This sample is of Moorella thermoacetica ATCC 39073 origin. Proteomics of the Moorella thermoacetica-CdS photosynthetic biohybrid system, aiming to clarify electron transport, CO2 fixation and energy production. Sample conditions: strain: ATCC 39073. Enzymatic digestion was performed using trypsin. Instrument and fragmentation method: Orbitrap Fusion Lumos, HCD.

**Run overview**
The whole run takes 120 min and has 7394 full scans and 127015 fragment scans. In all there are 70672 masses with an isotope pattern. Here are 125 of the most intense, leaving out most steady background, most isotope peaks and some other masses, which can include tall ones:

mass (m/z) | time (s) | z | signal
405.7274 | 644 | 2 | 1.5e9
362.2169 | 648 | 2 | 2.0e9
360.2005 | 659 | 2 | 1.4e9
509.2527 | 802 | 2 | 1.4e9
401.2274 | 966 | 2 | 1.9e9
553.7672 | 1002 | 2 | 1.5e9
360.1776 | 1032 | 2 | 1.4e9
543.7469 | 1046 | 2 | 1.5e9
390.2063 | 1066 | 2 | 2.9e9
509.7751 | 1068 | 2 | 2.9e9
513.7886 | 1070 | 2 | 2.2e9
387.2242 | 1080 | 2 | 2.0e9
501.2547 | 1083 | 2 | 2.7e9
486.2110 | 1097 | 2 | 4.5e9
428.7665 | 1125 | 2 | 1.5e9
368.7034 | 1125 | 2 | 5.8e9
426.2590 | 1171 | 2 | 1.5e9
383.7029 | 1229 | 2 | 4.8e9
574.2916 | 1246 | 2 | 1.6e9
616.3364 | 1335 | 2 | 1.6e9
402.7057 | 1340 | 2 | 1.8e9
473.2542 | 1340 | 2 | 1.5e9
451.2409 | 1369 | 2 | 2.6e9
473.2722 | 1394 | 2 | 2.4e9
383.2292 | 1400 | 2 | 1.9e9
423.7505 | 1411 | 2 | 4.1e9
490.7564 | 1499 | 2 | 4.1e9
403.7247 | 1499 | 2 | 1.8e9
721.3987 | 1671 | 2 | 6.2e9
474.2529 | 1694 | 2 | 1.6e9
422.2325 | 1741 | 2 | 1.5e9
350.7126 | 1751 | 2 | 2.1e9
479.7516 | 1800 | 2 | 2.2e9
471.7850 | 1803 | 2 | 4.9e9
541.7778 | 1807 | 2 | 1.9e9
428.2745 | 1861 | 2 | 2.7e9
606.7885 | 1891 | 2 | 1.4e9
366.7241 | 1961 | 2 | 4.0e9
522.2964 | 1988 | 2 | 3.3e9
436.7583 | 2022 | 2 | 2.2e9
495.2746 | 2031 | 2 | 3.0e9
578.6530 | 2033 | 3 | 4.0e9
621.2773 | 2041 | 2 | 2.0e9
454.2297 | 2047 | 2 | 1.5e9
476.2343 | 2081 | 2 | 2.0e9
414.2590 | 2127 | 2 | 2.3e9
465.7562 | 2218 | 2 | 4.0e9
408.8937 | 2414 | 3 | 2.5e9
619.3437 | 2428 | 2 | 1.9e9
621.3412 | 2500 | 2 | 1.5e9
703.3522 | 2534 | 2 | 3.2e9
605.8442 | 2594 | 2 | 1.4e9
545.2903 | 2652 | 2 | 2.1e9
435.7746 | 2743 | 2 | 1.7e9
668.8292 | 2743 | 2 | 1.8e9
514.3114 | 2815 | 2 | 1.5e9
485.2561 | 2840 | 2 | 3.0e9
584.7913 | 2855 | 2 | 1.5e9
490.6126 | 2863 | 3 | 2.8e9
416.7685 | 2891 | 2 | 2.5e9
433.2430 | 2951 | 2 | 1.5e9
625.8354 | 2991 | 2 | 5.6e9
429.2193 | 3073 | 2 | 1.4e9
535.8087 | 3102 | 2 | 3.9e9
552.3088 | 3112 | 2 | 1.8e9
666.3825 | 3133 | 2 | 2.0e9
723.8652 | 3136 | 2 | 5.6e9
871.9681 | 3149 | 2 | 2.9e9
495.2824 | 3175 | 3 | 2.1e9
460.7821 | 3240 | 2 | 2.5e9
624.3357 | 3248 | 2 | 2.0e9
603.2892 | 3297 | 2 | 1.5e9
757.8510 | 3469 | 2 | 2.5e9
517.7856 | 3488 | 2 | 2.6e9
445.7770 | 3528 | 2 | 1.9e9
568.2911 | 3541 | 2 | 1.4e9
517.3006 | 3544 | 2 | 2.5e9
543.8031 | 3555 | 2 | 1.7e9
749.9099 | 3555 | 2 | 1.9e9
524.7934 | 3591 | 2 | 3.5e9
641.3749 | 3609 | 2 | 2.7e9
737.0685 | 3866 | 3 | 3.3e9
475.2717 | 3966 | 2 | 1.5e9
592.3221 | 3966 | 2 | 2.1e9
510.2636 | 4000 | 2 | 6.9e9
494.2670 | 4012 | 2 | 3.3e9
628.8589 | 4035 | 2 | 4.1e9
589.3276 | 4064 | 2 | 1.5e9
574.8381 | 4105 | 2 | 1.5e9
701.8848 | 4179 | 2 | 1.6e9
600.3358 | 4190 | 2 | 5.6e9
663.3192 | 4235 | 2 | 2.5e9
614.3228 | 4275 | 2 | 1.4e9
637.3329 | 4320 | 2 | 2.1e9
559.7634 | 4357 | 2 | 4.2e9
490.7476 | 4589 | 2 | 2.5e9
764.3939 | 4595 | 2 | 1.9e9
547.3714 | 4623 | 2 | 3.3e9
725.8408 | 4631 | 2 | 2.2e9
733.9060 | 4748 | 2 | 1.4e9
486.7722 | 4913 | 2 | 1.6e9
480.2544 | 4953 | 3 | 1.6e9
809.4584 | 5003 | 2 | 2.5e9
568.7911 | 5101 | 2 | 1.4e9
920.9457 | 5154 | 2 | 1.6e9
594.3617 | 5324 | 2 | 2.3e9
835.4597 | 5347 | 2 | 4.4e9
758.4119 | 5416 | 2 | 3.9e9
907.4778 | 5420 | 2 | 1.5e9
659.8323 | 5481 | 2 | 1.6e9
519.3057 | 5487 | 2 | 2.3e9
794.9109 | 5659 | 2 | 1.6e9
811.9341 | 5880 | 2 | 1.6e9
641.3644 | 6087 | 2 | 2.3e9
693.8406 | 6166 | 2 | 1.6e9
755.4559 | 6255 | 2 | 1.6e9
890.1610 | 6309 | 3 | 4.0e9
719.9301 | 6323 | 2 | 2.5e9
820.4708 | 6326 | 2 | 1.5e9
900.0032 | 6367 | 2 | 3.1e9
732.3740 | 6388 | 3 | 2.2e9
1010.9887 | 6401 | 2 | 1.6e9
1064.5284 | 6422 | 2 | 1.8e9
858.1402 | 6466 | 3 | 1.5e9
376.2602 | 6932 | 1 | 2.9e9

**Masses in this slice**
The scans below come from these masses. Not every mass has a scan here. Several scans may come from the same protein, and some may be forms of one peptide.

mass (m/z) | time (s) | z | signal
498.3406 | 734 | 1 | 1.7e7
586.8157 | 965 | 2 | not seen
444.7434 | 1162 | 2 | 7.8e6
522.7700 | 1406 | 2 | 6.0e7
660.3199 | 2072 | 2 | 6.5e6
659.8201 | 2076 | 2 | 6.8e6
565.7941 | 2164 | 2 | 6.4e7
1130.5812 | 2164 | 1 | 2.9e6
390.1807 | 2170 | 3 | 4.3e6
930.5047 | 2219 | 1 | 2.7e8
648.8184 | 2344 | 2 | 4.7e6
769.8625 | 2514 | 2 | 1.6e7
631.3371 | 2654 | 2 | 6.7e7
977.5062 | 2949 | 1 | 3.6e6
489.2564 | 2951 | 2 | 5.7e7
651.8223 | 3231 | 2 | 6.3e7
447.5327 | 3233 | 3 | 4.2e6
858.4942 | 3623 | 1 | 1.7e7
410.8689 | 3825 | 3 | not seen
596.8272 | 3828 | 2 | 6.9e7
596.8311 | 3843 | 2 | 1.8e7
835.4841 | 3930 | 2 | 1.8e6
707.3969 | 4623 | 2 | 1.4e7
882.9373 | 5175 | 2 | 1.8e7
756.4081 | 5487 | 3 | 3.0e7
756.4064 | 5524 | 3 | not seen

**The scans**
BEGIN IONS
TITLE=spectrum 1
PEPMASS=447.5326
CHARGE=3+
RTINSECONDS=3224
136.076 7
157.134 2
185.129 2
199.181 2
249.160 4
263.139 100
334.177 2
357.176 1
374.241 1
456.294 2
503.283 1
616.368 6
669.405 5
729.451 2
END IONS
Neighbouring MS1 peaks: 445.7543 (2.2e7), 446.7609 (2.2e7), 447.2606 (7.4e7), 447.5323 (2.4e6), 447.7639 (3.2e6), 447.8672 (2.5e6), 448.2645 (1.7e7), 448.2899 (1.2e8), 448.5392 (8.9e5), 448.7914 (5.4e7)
Peak identities: none
Proposed peptide: no peptide assigned

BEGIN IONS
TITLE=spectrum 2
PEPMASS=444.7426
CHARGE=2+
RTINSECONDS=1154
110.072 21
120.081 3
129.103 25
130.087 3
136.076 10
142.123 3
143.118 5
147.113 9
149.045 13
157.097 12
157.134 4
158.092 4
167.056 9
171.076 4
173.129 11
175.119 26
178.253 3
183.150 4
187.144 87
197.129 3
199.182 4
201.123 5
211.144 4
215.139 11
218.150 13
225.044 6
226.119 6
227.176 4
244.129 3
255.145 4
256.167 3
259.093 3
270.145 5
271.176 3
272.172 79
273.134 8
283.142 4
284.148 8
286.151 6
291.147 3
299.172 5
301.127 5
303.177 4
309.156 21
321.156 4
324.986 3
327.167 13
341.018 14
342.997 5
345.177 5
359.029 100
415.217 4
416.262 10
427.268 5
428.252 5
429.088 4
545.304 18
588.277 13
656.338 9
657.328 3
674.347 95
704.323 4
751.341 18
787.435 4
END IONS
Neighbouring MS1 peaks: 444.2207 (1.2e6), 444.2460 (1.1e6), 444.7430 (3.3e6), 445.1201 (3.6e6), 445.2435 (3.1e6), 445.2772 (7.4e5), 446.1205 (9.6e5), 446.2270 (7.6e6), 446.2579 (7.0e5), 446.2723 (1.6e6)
Peak identities:
- 175.119: y(1) +R
- 303.177: y(2) +Q
- 416.262: y(3) +I
- 545.304: y(4) +E
- 674.347: y(5) +E
- 787.435: y(6) +I
- 215.139: b(2) +TI
- 158.092: y(1)-NH3
- 286.151: y(2)-NH3
- 656.338: y(5)-H2O
- 197.129: b(2)-H2O
- 187.144: a(2)
Proposed peptide: TIEEIQR (0.99)

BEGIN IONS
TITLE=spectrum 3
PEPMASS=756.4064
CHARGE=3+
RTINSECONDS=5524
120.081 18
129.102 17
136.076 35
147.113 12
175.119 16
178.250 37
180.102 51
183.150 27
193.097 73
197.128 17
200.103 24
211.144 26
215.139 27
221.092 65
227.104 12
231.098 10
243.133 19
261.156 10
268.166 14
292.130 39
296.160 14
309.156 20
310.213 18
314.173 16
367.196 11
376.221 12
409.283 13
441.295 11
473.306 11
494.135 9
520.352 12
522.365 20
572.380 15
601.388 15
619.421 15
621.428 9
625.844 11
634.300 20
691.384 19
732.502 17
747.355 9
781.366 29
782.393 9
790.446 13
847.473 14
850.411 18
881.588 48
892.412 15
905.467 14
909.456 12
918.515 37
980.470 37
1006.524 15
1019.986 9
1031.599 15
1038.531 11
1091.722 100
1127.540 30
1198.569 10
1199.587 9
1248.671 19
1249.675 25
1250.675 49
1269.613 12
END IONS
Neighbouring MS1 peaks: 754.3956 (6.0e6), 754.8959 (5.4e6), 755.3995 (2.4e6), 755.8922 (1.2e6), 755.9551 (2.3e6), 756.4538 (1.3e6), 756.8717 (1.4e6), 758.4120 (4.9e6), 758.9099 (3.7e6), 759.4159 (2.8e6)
Peak identities:
- 147.113: y(1) +K
- 376.221: y(4) +AAS
- 905.467: y(9)
- 1006.524: y(10) +T
- 691.384: b(7)
- 790.446: b(8) +V
- 847.473: b(9) +G
- 918.515: b(10) +A
- 1031.599: b(11) +I
- 129.102: y(1)-H2O
- 180.102: y(4)-NH3²⁺
Proposed peptide: VNLLHGGVGAITETDVMLAAASK (0.90)
Looks chimeric with: ELAAFAQFGSDLDK (2+), giving b(2) 243.133, b(3) 314.173, y(6) 634.300, y(9) 980.470, y(10) 1127.540, y(11) 1198.569, y(12) 1269.613

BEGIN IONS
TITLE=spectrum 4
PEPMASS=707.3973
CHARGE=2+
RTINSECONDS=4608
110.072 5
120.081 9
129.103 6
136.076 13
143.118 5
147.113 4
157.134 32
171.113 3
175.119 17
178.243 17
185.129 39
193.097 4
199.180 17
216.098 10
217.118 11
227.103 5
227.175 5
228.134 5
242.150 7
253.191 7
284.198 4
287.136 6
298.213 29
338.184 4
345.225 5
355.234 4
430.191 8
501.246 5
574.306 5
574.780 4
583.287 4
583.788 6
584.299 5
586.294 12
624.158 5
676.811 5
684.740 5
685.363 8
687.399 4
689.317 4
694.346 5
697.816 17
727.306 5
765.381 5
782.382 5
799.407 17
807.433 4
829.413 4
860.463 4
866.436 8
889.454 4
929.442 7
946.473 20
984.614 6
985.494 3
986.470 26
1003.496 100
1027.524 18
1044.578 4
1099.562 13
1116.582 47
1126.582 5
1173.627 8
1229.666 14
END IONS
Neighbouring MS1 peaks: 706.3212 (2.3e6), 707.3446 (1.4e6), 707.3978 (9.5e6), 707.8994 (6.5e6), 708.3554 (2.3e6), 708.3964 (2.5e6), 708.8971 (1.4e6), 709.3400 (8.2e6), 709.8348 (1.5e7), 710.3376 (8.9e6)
Peak identities:
- 430.191: y(4)
- 586.294: y(5) +R
- 685.363: y(6) +V
- 799.407: y(7) +N
- 946.473: y(8) +F
- 1003.496: y(9) +G
- 1116.582: y(10) +I
- 1229.666: y(11) +I
- 185.129: b(2) +AI
- 298.213: b(3) +I
- 782.382: y(7)-NH3
- 929.442: y(8)-NH3
- 985.494: y(9)-H2O
- 986.470: y(9)-NH3
- 1099.562: y(10)-NH3
- 157.134: a(2)
- 143.118: int. IG-CO
- 171.113: int. IG
- 199.180: int. II-CO
- 227.103: int. PE
- 227.175: int. II
- 284.198: int. IIG
- 120.081: imm. F
Proposed peptide: AIIIGFNVRPEAN (0.99)

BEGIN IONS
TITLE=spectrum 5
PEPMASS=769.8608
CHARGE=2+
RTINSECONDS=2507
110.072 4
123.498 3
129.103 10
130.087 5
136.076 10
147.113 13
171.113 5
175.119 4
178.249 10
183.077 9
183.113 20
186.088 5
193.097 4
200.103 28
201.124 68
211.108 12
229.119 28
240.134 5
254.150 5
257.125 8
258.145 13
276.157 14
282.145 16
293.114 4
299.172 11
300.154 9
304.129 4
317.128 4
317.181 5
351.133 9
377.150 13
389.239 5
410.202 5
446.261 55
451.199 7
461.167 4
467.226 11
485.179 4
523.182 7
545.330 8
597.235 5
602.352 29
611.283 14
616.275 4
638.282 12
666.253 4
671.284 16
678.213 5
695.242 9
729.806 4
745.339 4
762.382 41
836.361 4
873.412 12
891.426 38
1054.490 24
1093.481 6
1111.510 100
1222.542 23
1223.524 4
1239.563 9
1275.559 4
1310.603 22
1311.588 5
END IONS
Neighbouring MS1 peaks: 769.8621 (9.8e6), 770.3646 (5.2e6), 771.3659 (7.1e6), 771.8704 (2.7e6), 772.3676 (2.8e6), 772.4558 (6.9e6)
Peak identities:
- 147.113: y(1) +K
- 276.157: y(2) +E
- 389.239: y(3) +L
- 446.261: y(4) +G
- 545.330: y(5) +V
- 602.352: y(6) +G
- 762.382: y(7) +C(cam)
- 891.426: y(8) +E
- 1054.490: y(9) +Y
- 1111.510: y(10) +G
- 1239.563: y(11) +Q
- 1310.603: y(12) +A
- 229.119: b(2) +EV
- 300.154: b(3) +A
- 129.103: y(1)-H2O
- 130.087: y(1)-NH3
- 258.145: y(2)-H2O
- 873.412: y(8)-H2O
- 1222.542: y(11)-NH3
- 611.283: y(11)-H2O²⁺
- 211.108: b(2)-H2O
- 282.145: b(3)-H2O
- 410.202: b(4)-H2O
- 467.226: b(5)-H2O
- 201.124: a(2)
- 171.113: int. VA
- 186.088: int. QG
- 200.103: int. AQ
- 257.125: int. AQG
- 293.114: int. YE
- 299.172: int. VAQ
- 317.128: int. C(cam)GV
- 136.076: imm. Y
Proposed peptide: EVAQGYEC(cam)GVGLEK (0.99)

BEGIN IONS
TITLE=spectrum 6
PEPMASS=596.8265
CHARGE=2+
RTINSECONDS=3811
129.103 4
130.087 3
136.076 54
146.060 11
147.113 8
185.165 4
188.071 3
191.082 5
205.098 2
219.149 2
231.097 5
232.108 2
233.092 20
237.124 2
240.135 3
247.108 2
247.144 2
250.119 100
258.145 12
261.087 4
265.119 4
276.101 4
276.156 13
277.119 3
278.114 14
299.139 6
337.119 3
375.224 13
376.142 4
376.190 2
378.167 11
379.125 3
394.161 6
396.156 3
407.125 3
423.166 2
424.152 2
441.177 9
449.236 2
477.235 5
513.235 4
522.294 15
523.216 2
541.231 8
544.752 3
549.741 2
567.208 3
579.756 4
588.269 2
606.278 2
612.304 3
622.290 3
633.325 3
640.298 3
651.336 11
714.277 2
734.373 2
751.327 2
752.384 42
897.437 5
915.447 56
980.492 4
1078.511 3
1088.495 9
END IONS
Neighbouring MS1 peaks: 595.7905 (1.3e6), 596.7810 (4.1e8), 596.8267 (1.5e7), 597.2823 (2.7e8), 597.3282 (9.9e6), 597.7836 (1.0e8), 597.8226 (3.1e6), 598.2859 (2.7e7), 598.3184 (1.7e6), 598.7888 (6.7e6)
Peak identities:
- 147.113: y(1) +K
- 980.492: y(8)
- 129.103: y(1)-H2O
- 130.087: y(1)-NH3
- 185.165: a(2)
- 136.076: imm. Y
Proposed peptide: VIYEVIDDVK (0.60)
Looks chimeric with: NYYTEFVEK (2+), giving y(2) 276.156, b(2) 278.114, y(3) 375.224, b(3) 441.177, y(4) 522.294, y(5) 651.336, y(6) 752.384, y(7) 915.447, y(8) 1078.511

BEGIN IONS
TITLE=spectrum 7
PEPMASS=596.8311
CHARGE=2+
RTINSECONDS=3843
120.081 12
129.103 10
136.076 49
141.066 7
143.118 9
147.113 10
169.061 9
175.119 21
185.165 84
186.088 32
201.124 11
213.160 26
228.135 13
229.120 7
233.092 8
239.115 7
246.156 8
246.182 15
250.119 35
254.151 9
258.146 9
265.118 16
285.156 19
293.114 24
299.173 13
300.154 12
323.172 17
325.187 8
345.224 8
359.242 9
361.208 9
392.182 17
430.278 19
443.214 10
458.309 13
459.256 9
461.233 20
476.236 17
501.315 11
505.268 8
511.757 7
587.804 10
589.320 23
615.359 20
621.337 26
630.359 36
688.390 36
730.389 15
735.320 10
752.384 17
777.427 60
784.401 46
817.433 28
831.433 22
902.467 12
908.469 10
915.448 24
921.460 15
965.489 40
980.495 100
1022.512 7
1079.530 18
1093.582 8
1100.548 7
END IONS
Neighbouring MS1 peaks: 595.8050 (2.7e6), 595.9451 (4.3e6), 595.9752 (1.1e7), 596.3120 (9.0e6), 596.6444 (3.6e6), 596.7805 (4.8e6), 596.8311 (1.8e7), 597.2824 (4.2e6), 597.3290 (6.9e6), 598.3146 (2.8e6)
Peak identities:
- 147.113: y(1) +K
- 246.182: y(2) +V
- 361.208: y(3) +D
- 476.236: y(4) +D
- 589.320: y(5) +I
- 688.390: y(6) +V
- 817.433: y(7) +E
- 980.495: y(8) +Y
- 1093.582: y(9) +I
- 213.160: b(2) +VI
- 505.268: b(4) +YE
- 129.103: y(1)-H2O
- 185.165: a(2)
- 392.182: int. YEV
- 443.214: int. VIDD
- 136.076: imm. Y
Proposed peptide: VIYEVIDDVK (0.90)

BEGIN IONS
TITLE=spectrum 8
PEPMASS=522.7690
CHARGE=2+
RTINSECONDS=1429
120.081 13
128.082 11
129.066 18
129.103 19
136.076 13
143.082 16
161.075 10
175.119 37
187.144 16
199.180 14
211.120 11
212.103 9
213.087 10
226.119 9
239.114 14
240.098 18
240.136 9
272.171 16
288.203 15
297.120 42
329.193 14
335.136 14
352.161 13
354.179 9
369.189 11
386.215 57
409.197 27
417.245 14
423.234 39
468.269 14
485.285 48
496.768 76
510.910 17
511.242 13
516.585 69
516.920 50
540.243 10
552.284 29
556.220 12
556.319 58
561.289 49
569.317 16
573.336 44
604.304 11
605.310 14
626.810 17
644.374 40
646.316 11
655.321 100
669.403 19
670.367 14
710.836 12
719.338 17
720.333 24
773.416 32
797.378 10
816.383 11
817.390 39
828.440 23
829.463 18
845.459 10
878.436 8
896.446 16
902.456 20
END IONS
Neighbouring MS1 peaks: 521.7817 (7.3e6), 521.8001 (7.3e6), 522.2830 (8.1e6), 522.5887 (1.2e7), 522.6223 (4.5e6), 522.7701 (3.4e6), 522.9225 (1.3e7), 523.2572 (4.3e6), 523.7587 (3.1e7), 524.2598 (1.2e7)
Peak identities:
- 175.119: y(1) +R
- 288.203: y(2) +I
- 417.245: y(3) +E
- 573.336: y(5) +GV
- 644.374: y(6) +A
- 773.416: y(7) +E
- 902.456: y(8) +E
- 143.082: b(2) +AA
Proposed peptide: AAEEAGVEIR (0.99)
Looks chimeric with: EKPQQGEVIAVGPGR (3+), giving y(3) 329.193, y(4) 386.215, y(5) 485.285, y(6) 556.319, y(7) 669.403, b(7) 797.378, b(8) 896.446

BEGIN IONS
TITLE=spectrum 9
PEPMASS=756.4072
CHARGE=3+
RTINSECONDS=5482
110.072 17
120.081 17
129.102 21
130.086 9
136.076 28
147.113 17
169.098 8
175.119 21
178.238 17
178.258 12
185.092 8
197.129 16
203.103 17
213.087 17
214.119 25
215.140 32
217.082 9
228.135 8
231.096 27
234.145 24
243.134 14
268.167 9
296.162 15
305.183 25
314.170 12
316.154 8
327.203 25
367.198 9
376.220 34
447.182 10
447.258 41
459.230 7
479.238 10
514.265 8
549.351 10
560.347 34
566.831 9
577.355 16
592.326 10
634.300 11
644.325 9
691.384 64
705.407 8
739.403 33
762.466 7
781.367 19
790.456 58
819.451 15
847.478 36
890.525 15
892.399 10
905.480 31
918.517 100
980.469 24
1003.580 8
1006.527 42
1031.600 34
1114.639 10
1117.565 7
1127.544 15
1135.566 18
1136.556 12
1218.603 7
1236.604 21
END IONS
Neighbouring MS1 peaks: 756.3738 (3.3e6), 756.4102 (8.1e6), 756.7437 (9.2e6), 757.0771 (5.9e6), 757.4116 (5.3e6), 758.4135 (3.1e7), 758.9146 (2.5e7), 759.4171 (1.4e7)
The same precursor as scan 3. Shared peaks include that scan's b(8), b(9), b(10), b(11), y(1), y(4), y(9) and y(10).
Peak identities:
- 147.113: y(1) +K
- 234.145: y(2) +S
- 305.183: y(3) +A
- 376.220: y(4) +A
- 447.258: y(5) +A
- 560.347: y(6) +L
- 905.480: y(9) +DVM
- 1006.527: y(10) +T
- 1135.566: y(11) +E
- 1236.604: y(12) +T
- 214.119: b(2) +VN
- 327.203: b(3) +L
- 577.355: b(5) +LH
- 691.384: b(7) +GG
- 790.456: b(8) +V
- 847.478: b(9) +G
- 918.517: b(10) +A
- 1031.600: b(11) +I
- 566.831: b(12)²⁺ +T
- 129.102: y(1)-H2O
- 130.086: y(1)-NH3
- 1117.565: y(11)-H2O
- 1218.603: y(12)-H2O
- 1114.639: b(12)-H2O
- 549.351: a(5)
- 762.466: a(8)
- 890.525: a(10)
- 197.129: int. IT-H2O
- 203.103: int. TE-CO
- 213.087: int. TE-H2O
- 215.140: int. IT
- 217.082: int. TD
- 228.135: int. NL
- 231.096: int. TE
- 459.230: int. DVML
- 110.072: imm. H
Proposed peptide: VNLLHGGVGAITETDVMLAAASK (0.99)
Looks chimeric with: ELAAFAQFGSDLDK (2+), giving b(2) 243.134, b(3) 314.170, y(6) 634.300, y(9) 980.469, y(10) 1127.544

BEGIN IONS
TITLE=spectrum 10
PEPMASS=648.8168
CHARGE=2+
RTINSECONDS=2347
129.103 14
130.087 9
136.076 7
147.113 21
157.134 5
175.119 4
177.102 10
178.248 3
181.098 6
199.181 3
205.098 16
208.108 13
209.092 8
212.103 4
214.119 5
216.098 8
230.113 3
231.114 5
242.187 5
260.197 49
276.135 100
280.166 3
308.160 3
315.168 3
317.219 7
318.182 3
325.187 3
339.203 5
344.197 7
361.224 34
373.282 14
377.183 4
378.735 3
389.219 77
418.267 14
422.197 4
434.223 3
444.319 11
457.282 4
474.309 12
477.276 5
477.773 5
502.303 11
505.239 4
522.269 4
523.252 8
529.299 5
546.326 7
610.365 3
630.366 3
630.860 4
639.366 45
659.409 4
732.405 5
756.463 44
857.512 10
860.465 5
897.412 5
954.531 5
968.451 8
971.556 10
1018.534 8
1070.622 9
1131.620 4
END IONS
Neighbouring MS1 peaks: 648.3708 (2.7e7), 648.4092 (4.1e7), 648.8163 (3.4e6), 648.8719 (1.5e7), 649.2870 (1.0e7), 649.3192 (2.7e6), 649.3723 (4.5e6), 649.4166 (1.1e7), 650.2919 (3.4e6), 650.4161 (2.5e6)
Peak identities:
- 147.113: y(1) +K
- 434.223: y(4) +TEG
- 897.412: y(8)
- 968.451: y(9) +A
- 230.113: b(3) +AGT
- 129.103: y(1)-H2O
- 130.087: y(1)-NH3
- 315.168: y(3)-H2O
- 212.103: b(3)-H2O
Proposed peptide: AGTVAGC(cam)FVTEGK (0.90)
Looks chimeric with: QPVNTPLQTGLK (2+), giving y(2) 260.197, y(3) 317.219, b(3) 325.187, y(4) 418.267, y(5) 546.326, y(6) 659.409, y(7) 756.463, y(8) 857.512, y(9) 971.556, y(10) 1070.622

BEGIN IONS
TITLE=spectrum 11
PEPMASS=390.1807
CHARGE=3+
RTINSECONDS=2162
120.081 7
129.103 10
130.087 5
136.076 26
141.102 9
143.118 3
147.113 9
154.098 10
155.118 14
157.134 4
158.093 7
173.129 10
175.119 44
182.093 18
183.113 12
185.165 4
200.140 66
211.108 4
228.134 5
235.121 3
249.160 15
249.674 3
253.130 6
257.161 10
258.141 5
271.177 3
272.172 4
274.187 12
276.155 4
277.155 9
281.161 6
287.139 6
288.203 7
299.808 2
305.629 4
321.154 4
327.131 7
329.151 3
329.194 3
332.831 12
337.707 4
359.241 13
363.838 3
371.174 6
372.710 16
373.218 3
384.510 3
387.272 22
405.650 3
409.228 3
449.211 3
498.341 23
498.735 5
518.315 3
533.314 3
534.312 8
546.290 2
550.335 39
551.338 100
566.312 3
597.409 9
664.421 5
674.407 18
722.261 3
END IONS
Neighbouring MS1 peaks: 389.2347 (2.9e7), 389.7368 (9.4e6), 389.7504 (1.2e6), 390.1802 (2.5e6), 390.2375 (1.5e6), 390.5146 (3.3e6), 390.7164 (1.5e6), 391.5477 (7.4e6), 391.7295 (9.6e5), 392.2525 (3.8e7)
Peak identities:
- 175.119: y(1) +R
- 288.203: y(2) +L
- 359.241: y(3) +A
- 449.211: y(8)²⁺
- 299.808: y(8)³⁺
- 498.735: y(9)²⁺ +V
- 332.831: y(9)³⁺
- 371.174: y(10)³⁺ +D
- 158.093: y(1)-NH3
- 271.177: y(2)-NH3
- 384.510: p-NH3³⁺
Proposed peptide: GDVQGSVEALR + a calcium ion in place of two protons (+37.947 Da) (site open) (0.40)

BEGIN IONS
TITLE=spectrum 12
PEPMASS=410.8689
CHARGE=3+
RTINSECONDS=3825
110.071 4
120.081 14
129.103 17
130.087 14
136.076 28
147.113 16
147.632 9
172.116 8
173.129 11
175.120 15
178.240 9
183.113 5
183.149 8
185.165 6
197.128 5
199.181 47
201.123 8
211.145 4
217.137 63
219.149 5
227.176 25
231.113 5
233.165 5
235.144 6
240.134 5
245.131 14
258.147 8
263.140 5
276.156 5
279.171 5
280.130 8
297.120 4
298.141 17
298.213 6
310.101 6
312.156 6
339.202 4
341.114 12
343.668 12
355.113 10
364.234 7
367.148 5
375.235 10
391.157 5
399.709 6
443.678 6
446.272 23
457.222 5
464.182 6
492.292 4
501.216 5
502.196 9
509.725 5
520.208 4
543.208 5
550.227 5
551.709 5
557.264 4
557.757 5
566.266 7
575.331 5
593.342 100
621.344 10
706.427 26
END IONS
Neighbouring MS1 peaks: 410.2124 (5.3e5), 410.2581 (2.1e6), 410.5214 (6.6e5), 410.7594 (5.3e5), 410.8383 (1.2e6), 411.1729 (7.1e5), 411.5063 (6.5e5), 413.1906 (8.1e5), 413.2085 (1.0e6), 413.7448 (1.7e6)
Peak identities:
- 147.113: y(1) +K
- 509.725: y(8)²⁺
- 566.266: y(9)²⁺ +I
- 543.208: b(4)
- 129.103: y(1)-H2O
- 130.087: y(1)-NH3
- 501.216: y(8)-NH3²⁺
- 557.264: y(9)-H2O²⁺
- 557.757: y(9)-NH3²⁺
- 185.165: a(2)
- 136.076: imm. Y
Proposed peptide: VIYEVIDDVK with a calcium ion in place of two protons (+37.947 Da) (unlocalised) (0.40)

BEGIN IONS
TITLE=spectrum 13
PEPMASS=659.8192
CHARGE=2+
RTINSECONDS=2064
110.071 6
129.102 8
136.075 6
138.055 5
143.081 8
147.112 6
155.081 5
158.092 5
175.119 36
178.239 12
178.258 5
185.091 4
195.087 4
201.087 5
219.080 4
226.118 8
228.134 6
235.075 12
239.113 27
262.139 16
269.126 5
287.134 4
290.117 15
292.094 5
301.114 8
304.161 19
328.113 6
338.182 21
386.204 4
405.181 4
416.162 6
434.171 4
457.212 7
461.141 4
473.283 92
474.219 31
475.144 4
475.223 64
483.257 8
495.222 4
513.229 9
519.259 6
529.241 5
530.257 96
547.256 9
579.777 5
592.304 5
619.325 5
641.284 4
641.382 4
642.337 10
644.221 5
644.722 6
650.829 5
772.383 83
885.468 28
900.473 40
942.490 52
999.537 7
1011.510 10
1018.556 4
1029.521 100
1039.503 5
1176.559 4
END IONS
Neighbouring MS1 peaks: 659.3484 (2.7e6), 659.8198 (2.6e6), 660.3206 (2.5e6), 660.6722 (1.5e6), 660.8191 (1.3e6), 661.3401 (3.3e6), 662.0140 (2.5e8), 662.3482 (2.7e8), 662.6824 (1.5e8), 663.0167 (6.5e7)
Peak identities:
- 175.119: y(1) +R
- 304.161: y(2) +E
- 530.257: y(4) +PE
- 772.383: y(6) +LE
- 885.468: y(7) +L
- 942.490: y(8) +G
- 1029.521: y(9) +S
- 1176.559: y(10) +M(ox)
- 143.081: b(2) +AA
- 290.117: b(3) +M(ox)
- 434.171: b(5) +SG
- 547.256: b(6) +L
- 158.092: y(1)-NH3
- 287.134: y(2)-NH3
- 513.229: y(4)-NH3
- 641.284: y(5)-H2O
- 1011.510: y(9)-H2O
- 579.777: y(10)-H2O²⁺
- 226.118: b(3)-CH4SO
- 416.162: b(5)-H2O
- 483.257: b(6)-CH4SO
- 529.241: b(6)-H2O
- 519.259: a(6)
- 219.080: int. AM(ox)
- 235.075: int. M(ox)S
- 292.094: int. M(ox)SG
- 405.181: int. M(ox)SGL
Proposed peptide: AAM(ox)SGLLEPEER (0.99)

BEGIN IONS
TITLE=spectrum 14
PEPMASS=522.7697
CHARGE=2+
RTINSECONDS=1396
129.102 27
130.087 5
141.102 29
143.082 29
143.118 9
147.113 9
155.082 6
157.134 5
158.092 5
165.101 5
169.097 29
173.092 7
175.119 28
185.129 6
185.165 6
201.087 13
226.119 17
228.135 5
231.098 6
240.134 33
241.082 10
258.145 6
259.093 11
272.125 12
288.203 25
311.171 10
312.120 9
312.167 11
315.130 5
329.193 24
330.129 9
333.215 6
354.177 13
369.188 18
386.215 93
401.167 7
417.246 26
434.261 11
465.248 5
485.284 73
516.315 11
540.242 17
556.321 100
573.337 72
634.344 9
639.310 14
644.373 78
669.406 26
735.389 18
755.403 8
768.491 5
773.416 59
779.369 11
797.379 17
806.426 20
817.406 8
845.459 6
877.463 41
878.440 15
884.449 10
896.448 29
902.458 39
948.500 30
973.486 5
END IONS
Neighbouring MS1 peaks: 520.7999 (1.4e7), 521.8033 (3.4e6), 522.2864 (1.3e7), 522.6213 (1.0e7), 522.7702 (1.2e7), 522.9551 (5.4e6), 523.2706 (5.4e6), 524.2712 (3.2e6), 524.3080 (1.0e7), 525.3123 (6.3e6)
Same precursor as scan 8. Shared peaks include scan 8's b(2), y(1), y(2), y(3), y(5), y(6), y(7) and y(8).
Peak identities:
- 175.119: y(1) +R
- 288.203: y(2) +I
- 417.246: y(3) +E
- 516.315: y(4) +V
- 573.337: y(5) +G
- 644.373: y(6) +A
- 773.416: y(7) +E
- 902.458: y(8) +E
- 143.082: b(2) +AA
- 272.125: b(3) +E
- 401.167: b(4) +E
- 158.092: y(1)-NH3
- 755.403: y(7)-H2O
- 884.449: y(8)-H2O
- 228.135: int. AGV
- 312.120: int. AEE-H2O
- 330.129: int. AEE
Proposed peptide: AAEEAGVEIR (0.99)
Looks chimeric with: EKPQQGEVIAVGPGR (3+), giving b(2) 258.145, y(3) 329.193, y(4) 386.215, y(5) 485.284, y(6) 556.321, y(7) 669.406, b(7) 797.379, b(8) 896.448

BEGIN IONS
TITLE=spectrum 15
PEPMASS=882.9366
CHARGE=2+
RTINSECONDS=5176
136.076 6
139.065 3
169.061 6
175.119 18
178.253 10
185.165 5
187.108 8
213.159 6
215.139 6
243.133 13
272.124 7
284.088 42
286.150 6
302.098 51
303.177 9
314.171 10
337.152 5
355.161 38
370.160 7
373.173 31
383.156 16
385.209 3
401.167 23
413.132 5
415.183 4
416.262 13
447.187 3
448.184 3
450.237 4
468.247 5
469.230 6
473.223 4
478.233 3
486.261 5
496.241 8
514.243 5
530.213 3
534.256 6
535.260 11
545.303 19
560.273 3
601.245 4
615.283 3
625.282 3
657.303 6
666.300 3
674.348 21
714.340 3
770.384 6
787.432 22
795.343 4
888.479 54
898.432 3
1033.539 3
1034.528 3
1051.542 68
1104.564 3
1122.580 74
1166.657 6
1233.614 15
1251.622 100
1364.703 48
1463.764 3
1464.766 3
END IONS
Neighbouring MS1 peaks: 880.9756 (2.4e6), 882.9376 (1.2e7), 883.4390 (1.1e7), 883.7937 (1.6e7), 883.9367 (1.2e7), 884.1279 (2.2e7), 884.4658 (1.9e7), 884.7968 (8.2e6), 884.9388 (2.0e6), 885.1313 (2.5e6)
Compared with scan 2, the neutral mass is about 876.39 Da heavier. Shared peaks include scan 2's y(1), y(2), y(3), y(4), y(5) and y(6).
Peak identities:
- 175.119: y(1) +R
- 303.177: y(2) +Q
- 416.262: y(3) +I
- 545.303: y(4) +E
- 674.348: y(5) +E
- 787.432: y(6) +I
- 888.479: y(7) +T
- 1051.542: y(8) +Y
- 1122.580: y(9) +A
- 1251.622: y(10) +E
- 1364.703: y(11) +I
- 1463.764: y(12) +V
- 302.098: b(3) +EGD
- 401.167: b(4) +V
- 286.150: y(2)-NH3
- 1033.539: y(8)-H2O
- 1104.564: y(9)-H2O
- 1233.614: y(10)-H2O
- 169.061: b(2)-H2O
- 284.088: b(3)-H2O
- 383.156: b(4)-H2O
- 496.241: b(5)-H2O
- 625.282: b(6)-H2O
- 373.173: a(4)
- 185.165: int. VI-CO
- 213.159: int. VI
- 215.139: int. TI
- 243.133: int. IE
- 272.124: int. GDV
- 314.171: int. IEA
- 385.209: int. GDVI
- 473.223: int. TIEE
- 136.076: imm. Y
- 1464.766: y(12)+i
Proposed peptide: EGDVIEAYTIEEIQR (0.99)

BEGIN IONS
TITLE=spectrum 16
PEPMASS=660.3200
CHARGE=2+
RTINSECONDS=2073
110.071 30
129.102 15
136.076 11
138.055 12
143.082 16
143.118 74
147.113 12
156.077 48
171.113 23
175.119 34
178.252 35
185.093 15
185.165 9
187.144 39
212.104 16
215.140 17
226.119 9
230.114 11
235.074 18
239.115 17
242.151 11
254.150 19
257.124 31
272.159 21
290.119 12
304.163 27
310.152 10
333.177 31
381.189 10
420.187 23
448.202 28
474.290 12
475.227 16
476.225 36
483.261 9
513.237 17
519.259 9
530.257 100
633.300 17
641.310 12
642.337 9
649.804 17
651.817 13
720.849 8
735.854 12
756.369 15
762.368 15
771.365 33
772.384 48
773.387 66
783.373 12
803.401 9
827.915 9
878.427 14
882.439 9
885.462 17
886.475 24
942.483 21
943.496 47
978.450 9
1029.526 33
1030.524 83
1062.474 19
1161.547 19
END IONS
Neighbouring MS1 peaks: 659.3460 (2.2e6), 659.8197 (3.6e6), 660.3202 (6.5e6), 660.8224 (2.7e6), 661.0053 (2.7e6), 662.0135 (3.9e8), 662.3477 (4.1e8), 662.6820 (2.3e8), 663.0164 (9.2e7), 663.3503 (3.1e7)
Peak identities:
- 175.119: y(1) +R
- 304.163: y(2) +E
- 530.257: y(4) +PE
- 772.384: y(6) +LE
- 885.462: y(7) +L
- 942.483: y(8) +G
- 1029.526: y(9) +S
- 143.082: b(2) +AA
- 290.119: b(3) +M(ox)
- 513.237: y(4)-NH3
- 226.119: b(3)-CH4SO
- 483.261: b(6)-CH4SO
- 642.337: b(7)-H2O
- 771.365: b(8)-H2O
- 773.387: y(6)+i
- 1030.524: y(9)+i
Proposed peptide: AAM(ox)SGLLEPEER picked at isotope +1 (0.99)

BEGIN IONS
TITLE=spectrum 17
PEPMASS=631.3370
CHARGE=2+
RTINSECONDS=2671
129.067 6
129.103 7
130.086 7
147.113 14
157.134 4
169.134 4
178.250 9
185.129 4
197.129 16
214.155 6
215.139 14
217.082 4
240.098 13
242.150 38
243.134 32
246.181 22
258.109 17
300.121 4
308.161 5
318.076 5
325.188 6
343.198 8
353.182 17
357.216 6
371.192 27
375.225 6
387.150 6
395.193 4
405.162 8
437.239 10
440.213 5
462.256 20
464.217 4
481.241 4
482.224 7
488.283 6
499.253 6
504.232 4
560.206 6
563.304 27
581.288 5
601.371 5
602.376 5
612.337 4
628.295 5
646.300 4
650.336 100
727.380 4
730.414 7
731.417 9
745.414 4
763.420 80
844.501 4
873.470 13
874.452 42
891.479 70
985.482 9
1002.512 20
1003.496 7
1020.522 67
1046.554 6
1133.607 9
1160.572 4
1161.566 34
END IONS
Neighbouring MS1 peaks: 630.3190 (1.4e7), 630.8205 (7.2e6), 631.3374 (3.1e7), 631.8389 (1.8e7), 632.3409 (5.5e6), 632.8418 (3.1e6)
Peak identities:
- 147.113: y(1) +K
- 246.181: y(2) +V
- 375.225: y(3) +E
- 462.256: y(4) +S
- 563.304: y(5) +T
- 650.336: y(6) +S
- 763.420: y(7) +L
- 891.479: y(8) +Q
- 1020.522: y(9) +E
- 1133.607: y(10) +L
- 129.067: b(2) +GA
- 242.150: b(3) +L
- 371.192: b(4) +E
- 499.253: b(5) +Q
- 612.337: b(6) +L
- 129.103: y(1)-H2O
- 130.086: y(1)-NH3
- 357.216: y(3)-H2O
- 745.414: y(7)-H2O
- 873.470: y(8)-H2O
- 874.452: y(8)-NH3
- 437.239: y(8)-H2O²⁺
- 1002.512: y(9)-H2O
- 1003.496: y(9)-NH3
- 353.182: b(4)-H2O
- 481.241: b(5)-H2O
- 482.224: b(5)-NH3
- 214.155: a(3)
- 343.198: a(4)
- 157.134: int. AL-CO
- 185.129: int. AL
- 215.139: int. LE-CO
- 217.082: int. SE
- 240.098: int. EQ-H2O
- 243.134: int. LE
- 258.109: int. EQ
- 405.162: int. STSE
Proposed peptide: GALEQLSTSEVK (0.99)

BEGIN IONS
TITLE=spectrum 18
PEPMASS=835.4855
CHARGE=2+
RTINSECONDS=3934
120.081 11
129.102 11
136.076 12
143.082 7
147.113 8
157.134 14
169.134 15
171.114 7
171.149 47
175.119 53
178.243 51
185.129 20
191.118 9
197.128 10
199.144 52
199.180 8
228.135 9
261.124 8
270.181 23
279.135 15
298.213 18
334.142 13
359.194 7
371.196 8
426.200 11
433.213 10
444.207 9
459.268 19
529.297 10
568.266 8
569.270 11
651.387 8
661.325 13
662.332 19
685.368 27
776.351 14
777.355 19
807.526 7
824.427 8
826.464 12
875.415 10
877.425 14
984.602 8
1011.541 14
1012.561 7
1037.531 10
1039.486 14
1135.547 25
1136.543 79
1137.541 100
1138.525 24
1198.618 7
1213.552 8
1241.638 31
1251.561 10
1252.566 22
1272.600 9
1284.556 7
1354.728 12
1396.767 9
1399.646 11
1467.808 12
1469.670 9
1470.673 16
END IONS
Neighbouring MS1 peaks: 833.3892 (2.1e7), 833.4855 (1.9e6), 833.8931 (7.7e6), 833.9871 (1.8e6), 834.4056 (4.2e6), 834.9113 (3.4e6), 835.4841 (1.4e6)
Peak identities:
- 175.119: y(1) +R
- 459.268: y(4) +ANV
- 685.368: y(6) +PE
- 185.129: b(2) +AI
- 298.213: b(3) +I
- 984.602: b(9)
- 1241.638: y(11)-NH3
- 1354.728: y(12)-NH3
- 1467.808: y(13)-NH3
- 157.134: a(2)
- 826.464: p-NH3²⁺
- 120.081: imm. F
Proposed peptide: AIIIGFNVRPEANVR picked at isotope +1 (0.80)

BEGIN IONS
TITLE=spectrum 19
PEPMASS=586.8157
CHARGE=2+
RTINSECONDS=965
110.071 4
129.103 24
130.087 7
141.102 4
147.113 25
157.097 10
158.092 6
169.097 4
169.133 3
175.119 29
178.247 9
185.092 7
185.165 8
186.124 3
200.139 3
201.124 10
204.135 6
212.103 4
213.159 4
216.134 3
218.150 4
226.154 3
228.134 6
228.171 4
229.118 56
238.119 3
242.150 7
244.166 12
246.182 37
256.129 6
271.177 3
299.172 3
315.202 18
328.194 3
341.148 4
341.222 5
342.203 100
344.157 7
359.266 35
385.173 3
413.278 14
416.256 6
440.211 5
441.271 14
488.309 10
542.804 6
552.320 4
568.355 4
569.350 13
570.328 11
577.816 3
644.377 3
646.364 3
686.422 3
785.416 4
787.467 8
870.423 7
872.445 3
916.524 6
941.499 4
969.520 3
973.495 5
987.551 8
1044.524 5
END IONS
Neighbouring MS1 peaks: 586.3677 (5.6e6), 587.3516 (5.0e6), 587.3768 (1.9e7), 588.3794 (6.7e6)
Relative to scan 14, this peptide measures about 128.09 Da heavier. Recurring here: scan 14's y(1) and y(6). Moved by the same mass: that scan's b(2) to 271.177 (b(3) here).
Peak identities:
- 175.119: y(1) +R
- 644.377: y(6)
- 973.495: y(9) +AEE
- 1044.524: y(10) +A
- 200.139: b(2) +KA
- 271.177: b(3) +A
- 158.092: y(1)-NH3
- 256.129: b(5)-H2O²⁺
- 577.816: p-H2O²⁺
Proposed peptide: KAAEEAGVEIR (0.90)

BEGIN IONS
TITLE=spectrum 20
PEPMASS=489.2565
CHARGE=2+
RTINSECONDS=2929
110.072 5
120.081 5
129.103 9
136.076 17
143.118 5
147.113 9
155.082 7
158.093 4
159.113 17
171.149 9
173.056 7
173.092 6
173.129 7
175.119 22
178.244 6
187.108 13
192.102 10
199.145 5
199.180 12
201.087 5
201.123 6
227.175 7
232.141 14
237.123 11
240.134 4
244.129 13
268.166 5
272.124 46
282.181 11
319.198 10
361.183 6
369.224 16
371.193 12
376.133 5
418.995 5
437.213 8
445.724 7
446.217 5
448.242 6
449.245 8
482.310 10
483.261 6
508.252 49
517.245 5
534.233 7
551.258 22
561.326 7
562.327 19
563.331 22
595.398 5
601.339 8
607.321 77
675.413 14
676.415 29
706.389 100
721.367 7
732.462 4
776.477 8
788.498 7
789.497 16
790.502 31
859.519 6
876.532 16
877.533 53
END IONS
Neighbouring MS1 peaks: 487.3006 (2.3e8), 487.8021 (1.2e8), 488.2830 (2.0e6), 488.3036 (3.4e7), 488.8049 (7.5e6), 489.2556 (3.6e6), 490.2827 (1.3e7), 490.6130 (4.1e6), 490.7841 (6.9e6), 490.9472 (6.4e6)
Peak identities:
- 175.119: y(1) +R
- 232.141: y(2) +G
- 361.183: y(3) +E
- 508.252: y(4) +F
- 607.321: y(5) +V
- 706.389: y(6) +V
- 173.056: b(2) +DG
- 272.124: b(3) +V
- 371.193: b(4) +V
- 158.093: y(1)-NH3
- 244.129: a(3)
- 120.081: imm. F
Proposed peptide: DGVVVFEGR (0.99)

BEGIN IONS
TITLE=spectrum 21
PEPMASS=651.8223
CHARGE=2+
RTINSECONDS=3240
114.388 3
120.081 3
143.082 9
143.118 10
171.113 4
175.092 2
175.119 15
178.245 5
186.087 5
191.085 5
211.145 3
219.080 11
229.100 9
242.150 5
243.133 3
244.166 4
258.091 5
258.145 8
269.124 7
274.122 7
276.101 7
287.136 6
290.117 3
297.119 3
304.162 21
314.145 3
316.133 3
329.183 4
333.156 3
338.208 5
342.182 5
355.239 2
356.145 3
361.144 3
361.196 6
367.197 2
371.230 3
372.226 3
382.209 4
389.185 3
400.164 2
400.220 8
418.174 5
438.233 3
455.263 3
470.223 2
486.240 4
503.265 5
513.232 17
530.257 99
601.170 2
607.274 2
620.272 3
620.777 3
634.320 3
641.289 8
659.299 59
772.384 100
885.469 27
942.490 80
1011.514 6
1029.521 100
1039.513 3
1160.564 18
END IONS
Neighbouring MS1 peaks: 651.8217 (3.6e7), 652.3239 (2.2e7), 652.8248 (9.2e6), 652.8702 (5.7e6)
Against scan 13, the neutral mass is about 15.99 Da lighter. The peaks in common include that scan's b(2), y(1), y(2), y(4), y(6), y(7), y(8) and y(9). Moved by the same mass: scan 13's b(3) to 274.122, b(5) to 418.174, y(10) to 1160.564.
Peak identities:
- 175.119: y(1) +R
- 304.162: y(2) +E
- 530.257: y(4) +PE
- 659.299: y(5) +E
- 772.384: y(6) +L
- 885.469: y(7) +L
- 942.490: y(8) +G
- 1029.521: y(9) +S
- 1160.564: y(10) +M
- 143.082: b(2) +AA
- 274.122: b(3) +M
- 418.174: b(5) +SG
- 287.136: y(2)-NH3
- 513.232: y(4)-NH3
- 641.289: y(5)-H2O
- 1011.514: y(9)-H2O
- 400.164: b(5)-H2O
- 143.118: int. GL-CO
- 171.113: int. GL
- 191.085: int. MS-CO
- 219.080: int. MS
- 243.133: int. LE
- 258.091: int. MSG-H2O
- 258.145: int. SGL
- 276.101: int. MSG
- 290.117: int. AMS
- 356.145: int. EPE
- 371.230: int. SGLL
- 389.185: int. MSGL
Proposed peptide: AAMSGLLEPEER (0.99)

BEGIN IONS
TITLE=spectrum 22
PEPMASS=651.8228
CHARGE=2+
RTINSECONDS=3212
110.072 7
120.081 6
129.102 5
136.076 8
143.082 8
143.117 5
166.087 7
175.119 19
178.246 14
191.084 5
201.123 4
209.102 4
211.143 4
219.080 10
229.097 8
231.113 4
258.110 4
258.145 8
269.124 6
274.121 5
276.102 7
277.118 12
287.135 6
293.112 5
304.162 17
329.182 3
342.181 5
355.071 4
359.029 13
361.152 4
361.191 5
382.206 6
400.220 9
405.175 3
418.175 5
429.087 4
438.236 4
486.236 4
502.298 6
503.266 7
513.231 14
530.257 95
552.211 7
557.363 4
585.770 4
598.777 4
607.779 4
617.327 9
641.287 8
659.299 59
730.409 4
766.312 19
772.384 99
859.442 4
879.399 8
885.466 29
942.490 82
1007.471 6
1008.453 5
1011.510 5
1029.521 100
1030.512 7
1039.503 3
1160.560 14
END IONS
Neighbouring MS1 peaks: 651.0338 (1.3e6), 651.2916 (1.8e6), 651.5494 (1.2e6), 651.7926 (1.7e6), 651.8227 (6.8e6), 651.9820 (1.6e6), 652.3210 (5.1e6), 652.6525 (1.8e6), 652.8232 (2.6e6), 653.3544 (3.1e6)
The same precursor as scan 21 and at about the same time. Shared peaks include scan 21's y(2), y(4), y(5), y(6), y(7), y(8), y(9) and y(10).
Peak identities:
- 175.119: y(1) +R
- 304.162: y(2) +E
- 530.257: y(4) +PE
- 659.299: y(5) +E
- 772.384: y(6) +L
- 885.466: y(7) +L
- 942.490: y(8) +G
- 1029.521: y(9) +S
- 1160.560: y(10) +M
- 143.082: b(2) +AA
- 274.121: b(3) +M
- 361.152: b(4) +S
- 418.175: b(5) +G
- 287.135: y(2)-NH3
- 513.231: y(4)-NH3
- 641.287: y(5)-H2O
- 1011.510: y(9)-H2O
- 191.084: int. MS-CO
- 219.080: int. MS
- 258.145: int. SGL
- 276.102: int. MSG
Proposed peptide: AAMSGLLEPEER (0.99)

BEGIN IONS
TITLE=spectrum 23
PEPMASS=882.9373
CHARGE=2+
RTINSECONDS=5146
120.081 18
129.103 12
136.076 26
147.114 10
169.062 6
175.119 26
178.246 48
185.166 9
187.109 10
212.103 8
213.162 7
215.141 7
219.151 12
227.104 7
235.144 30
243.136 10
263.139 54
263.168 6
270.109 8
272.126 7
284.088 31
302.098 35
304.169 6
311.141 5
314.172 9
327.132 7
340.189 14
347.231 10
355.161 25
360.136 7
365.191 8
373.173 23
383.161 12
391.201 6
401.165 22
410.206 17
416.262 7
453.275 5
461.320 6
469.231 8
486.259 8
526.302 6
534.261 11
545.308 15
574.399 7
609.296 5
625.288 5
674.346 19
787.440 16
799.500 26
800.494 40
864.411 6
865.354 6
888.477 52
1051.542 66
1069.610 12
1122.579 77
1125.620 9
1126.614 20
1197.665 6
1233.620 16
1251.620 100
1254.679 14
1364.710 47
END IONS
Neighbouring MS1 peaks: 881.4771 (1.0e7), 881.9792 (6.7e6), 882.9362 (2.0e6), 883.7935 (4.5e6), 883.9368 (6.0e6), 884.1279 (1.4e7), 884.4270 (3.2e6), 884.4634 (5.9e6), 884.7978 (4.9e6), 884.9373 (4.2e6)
Same precursor as scan 15 and at about the same time. The peaks in common include that scan's y(3), y(4), y(5), y(7), y(8), y(9), y(10) and y(11).
Peak identities:
- 175.119: y(1) +R
- 416.262: y(3) +IQ
- 545.308: y(4) +E
- 674.346: y(5) +E
- 888.477: y(7) +TI
- 1051.542: y(8) +Y
- 1122.579: y(9) +A
- 1251.620: y(10) +E
- 1364.710: y(11) +I
- 302.098: b(3) +EGD
- 401.165: b(4) +V
- 1233.620: y(10)-H2O
- 169.062: b(2)-H2O
- 284.088: b(3)-H2O
- 625.288: b(6)-H2O
- 373.173: a(4)
- 185.166: int. VI-CO
- 213.162: int. VI
- 215.141: int. TI
- 243.136: int. IE
- 272.126: int. GDV
- 314.172: int. IEA
- 136.076: imm. Y
Proposed peptide: EGDVIEAYTIEEIQR (0.99)

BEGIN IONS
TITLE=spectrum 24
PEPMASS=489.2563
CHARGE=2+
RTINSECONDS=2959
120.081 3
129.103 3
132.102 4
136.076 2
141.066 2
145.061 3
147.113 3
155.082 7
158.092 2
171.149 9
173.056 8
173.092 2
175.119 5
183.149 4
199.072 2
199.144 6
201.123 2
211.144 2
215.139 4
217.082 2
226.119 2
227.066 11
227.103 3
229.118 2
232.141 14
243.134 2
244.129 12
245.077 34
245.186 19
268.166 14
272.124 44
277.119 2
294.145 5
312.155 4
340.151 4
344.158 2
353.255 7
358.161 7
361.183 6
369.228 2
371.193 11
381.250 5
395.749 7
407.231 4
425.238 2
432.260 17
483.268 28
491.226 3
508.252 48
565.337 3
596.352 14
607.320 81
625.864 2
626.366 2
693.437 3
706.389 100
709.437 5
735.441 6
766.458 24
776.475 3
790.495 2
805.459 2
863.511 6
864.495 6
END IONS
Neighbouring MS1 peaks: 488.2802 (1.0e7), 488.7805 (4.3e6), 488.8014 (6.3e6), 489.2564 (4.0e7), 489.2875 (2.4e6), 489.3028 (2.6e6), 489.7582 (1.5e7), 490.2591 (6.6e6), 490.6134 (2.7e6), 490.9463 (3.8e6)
The same precursor as scan 20 and at about the same time. Recurring here: scan 20's b(3), b(4), y(1), y(2), y(3), y(4), y(5) and y(6).
Peak identities:
- 175.119: y(1) +R
- 232.141: y(2) +G
- 361.183: y(3) +E
- 508.252: y(4) +F
- 607.320: y(5) +V
- 706.389: y(6) +V
- 805.459: y(7) +V
- 173.056: b(2) +DG
- 272.124: b(3) +V
- 371.193: b(4) +V
- 158.092: y(1)-NH3
- 344.158: y(3)-NH3
- 491.226: y(4)-NH3
- 145.061: a(2)
- 244.129: a(3)
- 171.149: int. VV-CO
- 199.144: int. VV
- 277.119: int. FE
- 120.081: imm. F
Proposed peptide: DGVVVFEGR (0.99)
Looks chimeric with: LPGIIPNPR (2+), giving b(2) 211.144, b(3) 268.166, b(4) 381.250, y(4) 483.268, y(5) 596.352, y(6) 709.437, y(7) 766.458, y(8) 863.511

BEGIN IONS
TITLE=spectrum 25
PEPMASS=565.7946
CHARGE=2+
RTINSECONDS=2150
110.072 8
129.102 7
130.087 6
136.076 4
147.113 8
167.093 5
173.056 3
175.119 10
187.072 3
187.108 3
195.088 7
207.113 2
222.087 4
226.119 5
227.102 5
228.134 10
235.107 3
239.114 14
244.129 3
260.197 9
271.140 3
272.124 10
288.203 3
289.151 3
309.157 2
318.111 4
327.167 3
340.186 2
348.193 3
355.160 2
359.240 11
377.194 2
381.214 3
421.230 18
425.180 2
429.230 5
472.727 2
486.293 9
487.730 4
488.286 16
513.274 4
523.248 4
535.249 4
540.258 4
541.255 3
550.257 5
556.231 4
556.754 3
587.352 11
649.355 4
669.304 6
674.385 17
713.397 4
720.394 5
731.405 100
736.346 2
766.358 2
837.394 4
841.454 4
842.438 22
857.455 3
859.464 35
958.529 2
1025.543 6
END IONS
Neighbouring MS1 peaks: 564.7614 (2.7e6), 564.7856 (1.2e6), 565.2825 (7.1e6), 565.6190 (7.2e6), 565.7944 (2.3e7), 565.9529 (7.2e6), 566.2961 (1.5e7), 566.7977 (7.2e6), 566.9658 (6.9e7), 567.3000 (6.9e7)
Peak identities:
- 175.119: y(1) +R
- 288.203: y(2) +L
- 359.240: y(3) +A
- 488.286: y(4) +E
- 587.352: y(5) +V
- 674.385: y(6) +S
- 731.405: y(7) +G
- 859.464: y(8) +Q
- 958.529: y(9) +V
- 173.056: b(2) +GD
- 272.124: b(3) +V
- 713.397: y(7)-H2O
- 841.454: y(8)-H2O
- 842.438: y(8)-NH3
- 421.230: y(8)-H2O²⁺
- 244.129: a(3)
- 187.108: int. SV
- 228.134: int. VQ
Proposed peptide: GDVQGSVEALR (0.99)

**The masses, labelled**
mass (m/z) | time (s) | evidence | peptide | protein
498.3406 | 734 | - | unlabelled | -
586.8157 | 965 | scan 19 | KAAEEAGVEIR | infB
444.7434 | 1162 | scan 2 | TIEEIQR | infB
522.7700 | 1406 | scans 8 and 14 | AAEEAGVEIR | infB
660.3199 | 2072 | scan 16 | AAM(ox)SGLLEPEER picked at isotope +1 | infB
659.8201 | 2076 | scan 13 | AAM(ox)SGLLEPEER | infB
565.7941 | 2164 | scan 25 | GDVQGSVEALR | infB
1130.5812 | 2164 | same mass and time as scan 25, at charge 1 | GDVQGSVEALR | infB
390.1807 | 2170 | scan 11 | GDVQGSVEALR with a calcium ion in place of two protons (+37.947 Da) (unlocalised) (only a guess) | infB, if the peptide is right
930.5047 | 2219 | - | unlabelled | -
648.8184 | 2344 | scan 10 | AGTVAGC(cam)FVTEGK | infB
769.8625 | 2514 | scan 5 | EVAQGYEC(cam)GVGLEK | infB
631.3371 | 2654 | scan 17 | GALEQLSTSEVK | infB
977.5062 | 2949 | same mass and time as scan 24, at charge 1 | DGVVVFEGR | infB
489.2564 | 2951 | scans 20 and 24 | DGVVVFEGR | infB
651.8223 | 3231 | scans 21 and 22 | AAMSGLLEPEER | infB
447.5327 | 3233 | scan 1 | unlabelled | -
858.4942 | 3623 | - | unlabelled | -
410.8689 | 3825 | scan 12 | VIYEVIDDVK with a calcium ion in place of two protons (+37.947 Da); the site is not settled (only a guess) | infB, if the peptide is right
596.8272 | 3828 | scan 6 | VIYEVIDDVK (uncertain) | infB, if the peptide is right
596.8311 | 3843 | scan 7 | VIYEVIDDVK | infB
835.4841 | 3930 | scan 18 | AIIIGFNVRPEANVR picked at isotope +1 (uncertain) | infB, if the peptide is right
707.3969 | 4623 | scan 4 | AIIIGFNVRPEAN | infB
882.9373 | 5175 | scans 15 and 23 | EGDVIEAYTIEEIQR | infB
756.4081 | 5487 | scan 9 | VNLLHGGVGAITETDVMLAAASK | infB
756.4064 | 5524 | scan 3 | VNLLHGGVGAITETDVMLAAASK | infB

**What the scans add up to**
- Scans 2, 3, 4, 5, 7, 8, 9, 10, 13, 14, 15, 16, 17, 19, 20, 21, 22, 23, 24 and 25: 13 peptides of Translation initiation factor IF-2 (infB, Q2RJM5). These scans cover residues 709-767, 770-780, 784-805, 823-835, 847-855, 868-881 and 887-901 of its 903 residues. Scans 6, 11, 12 and 18 may belong here too.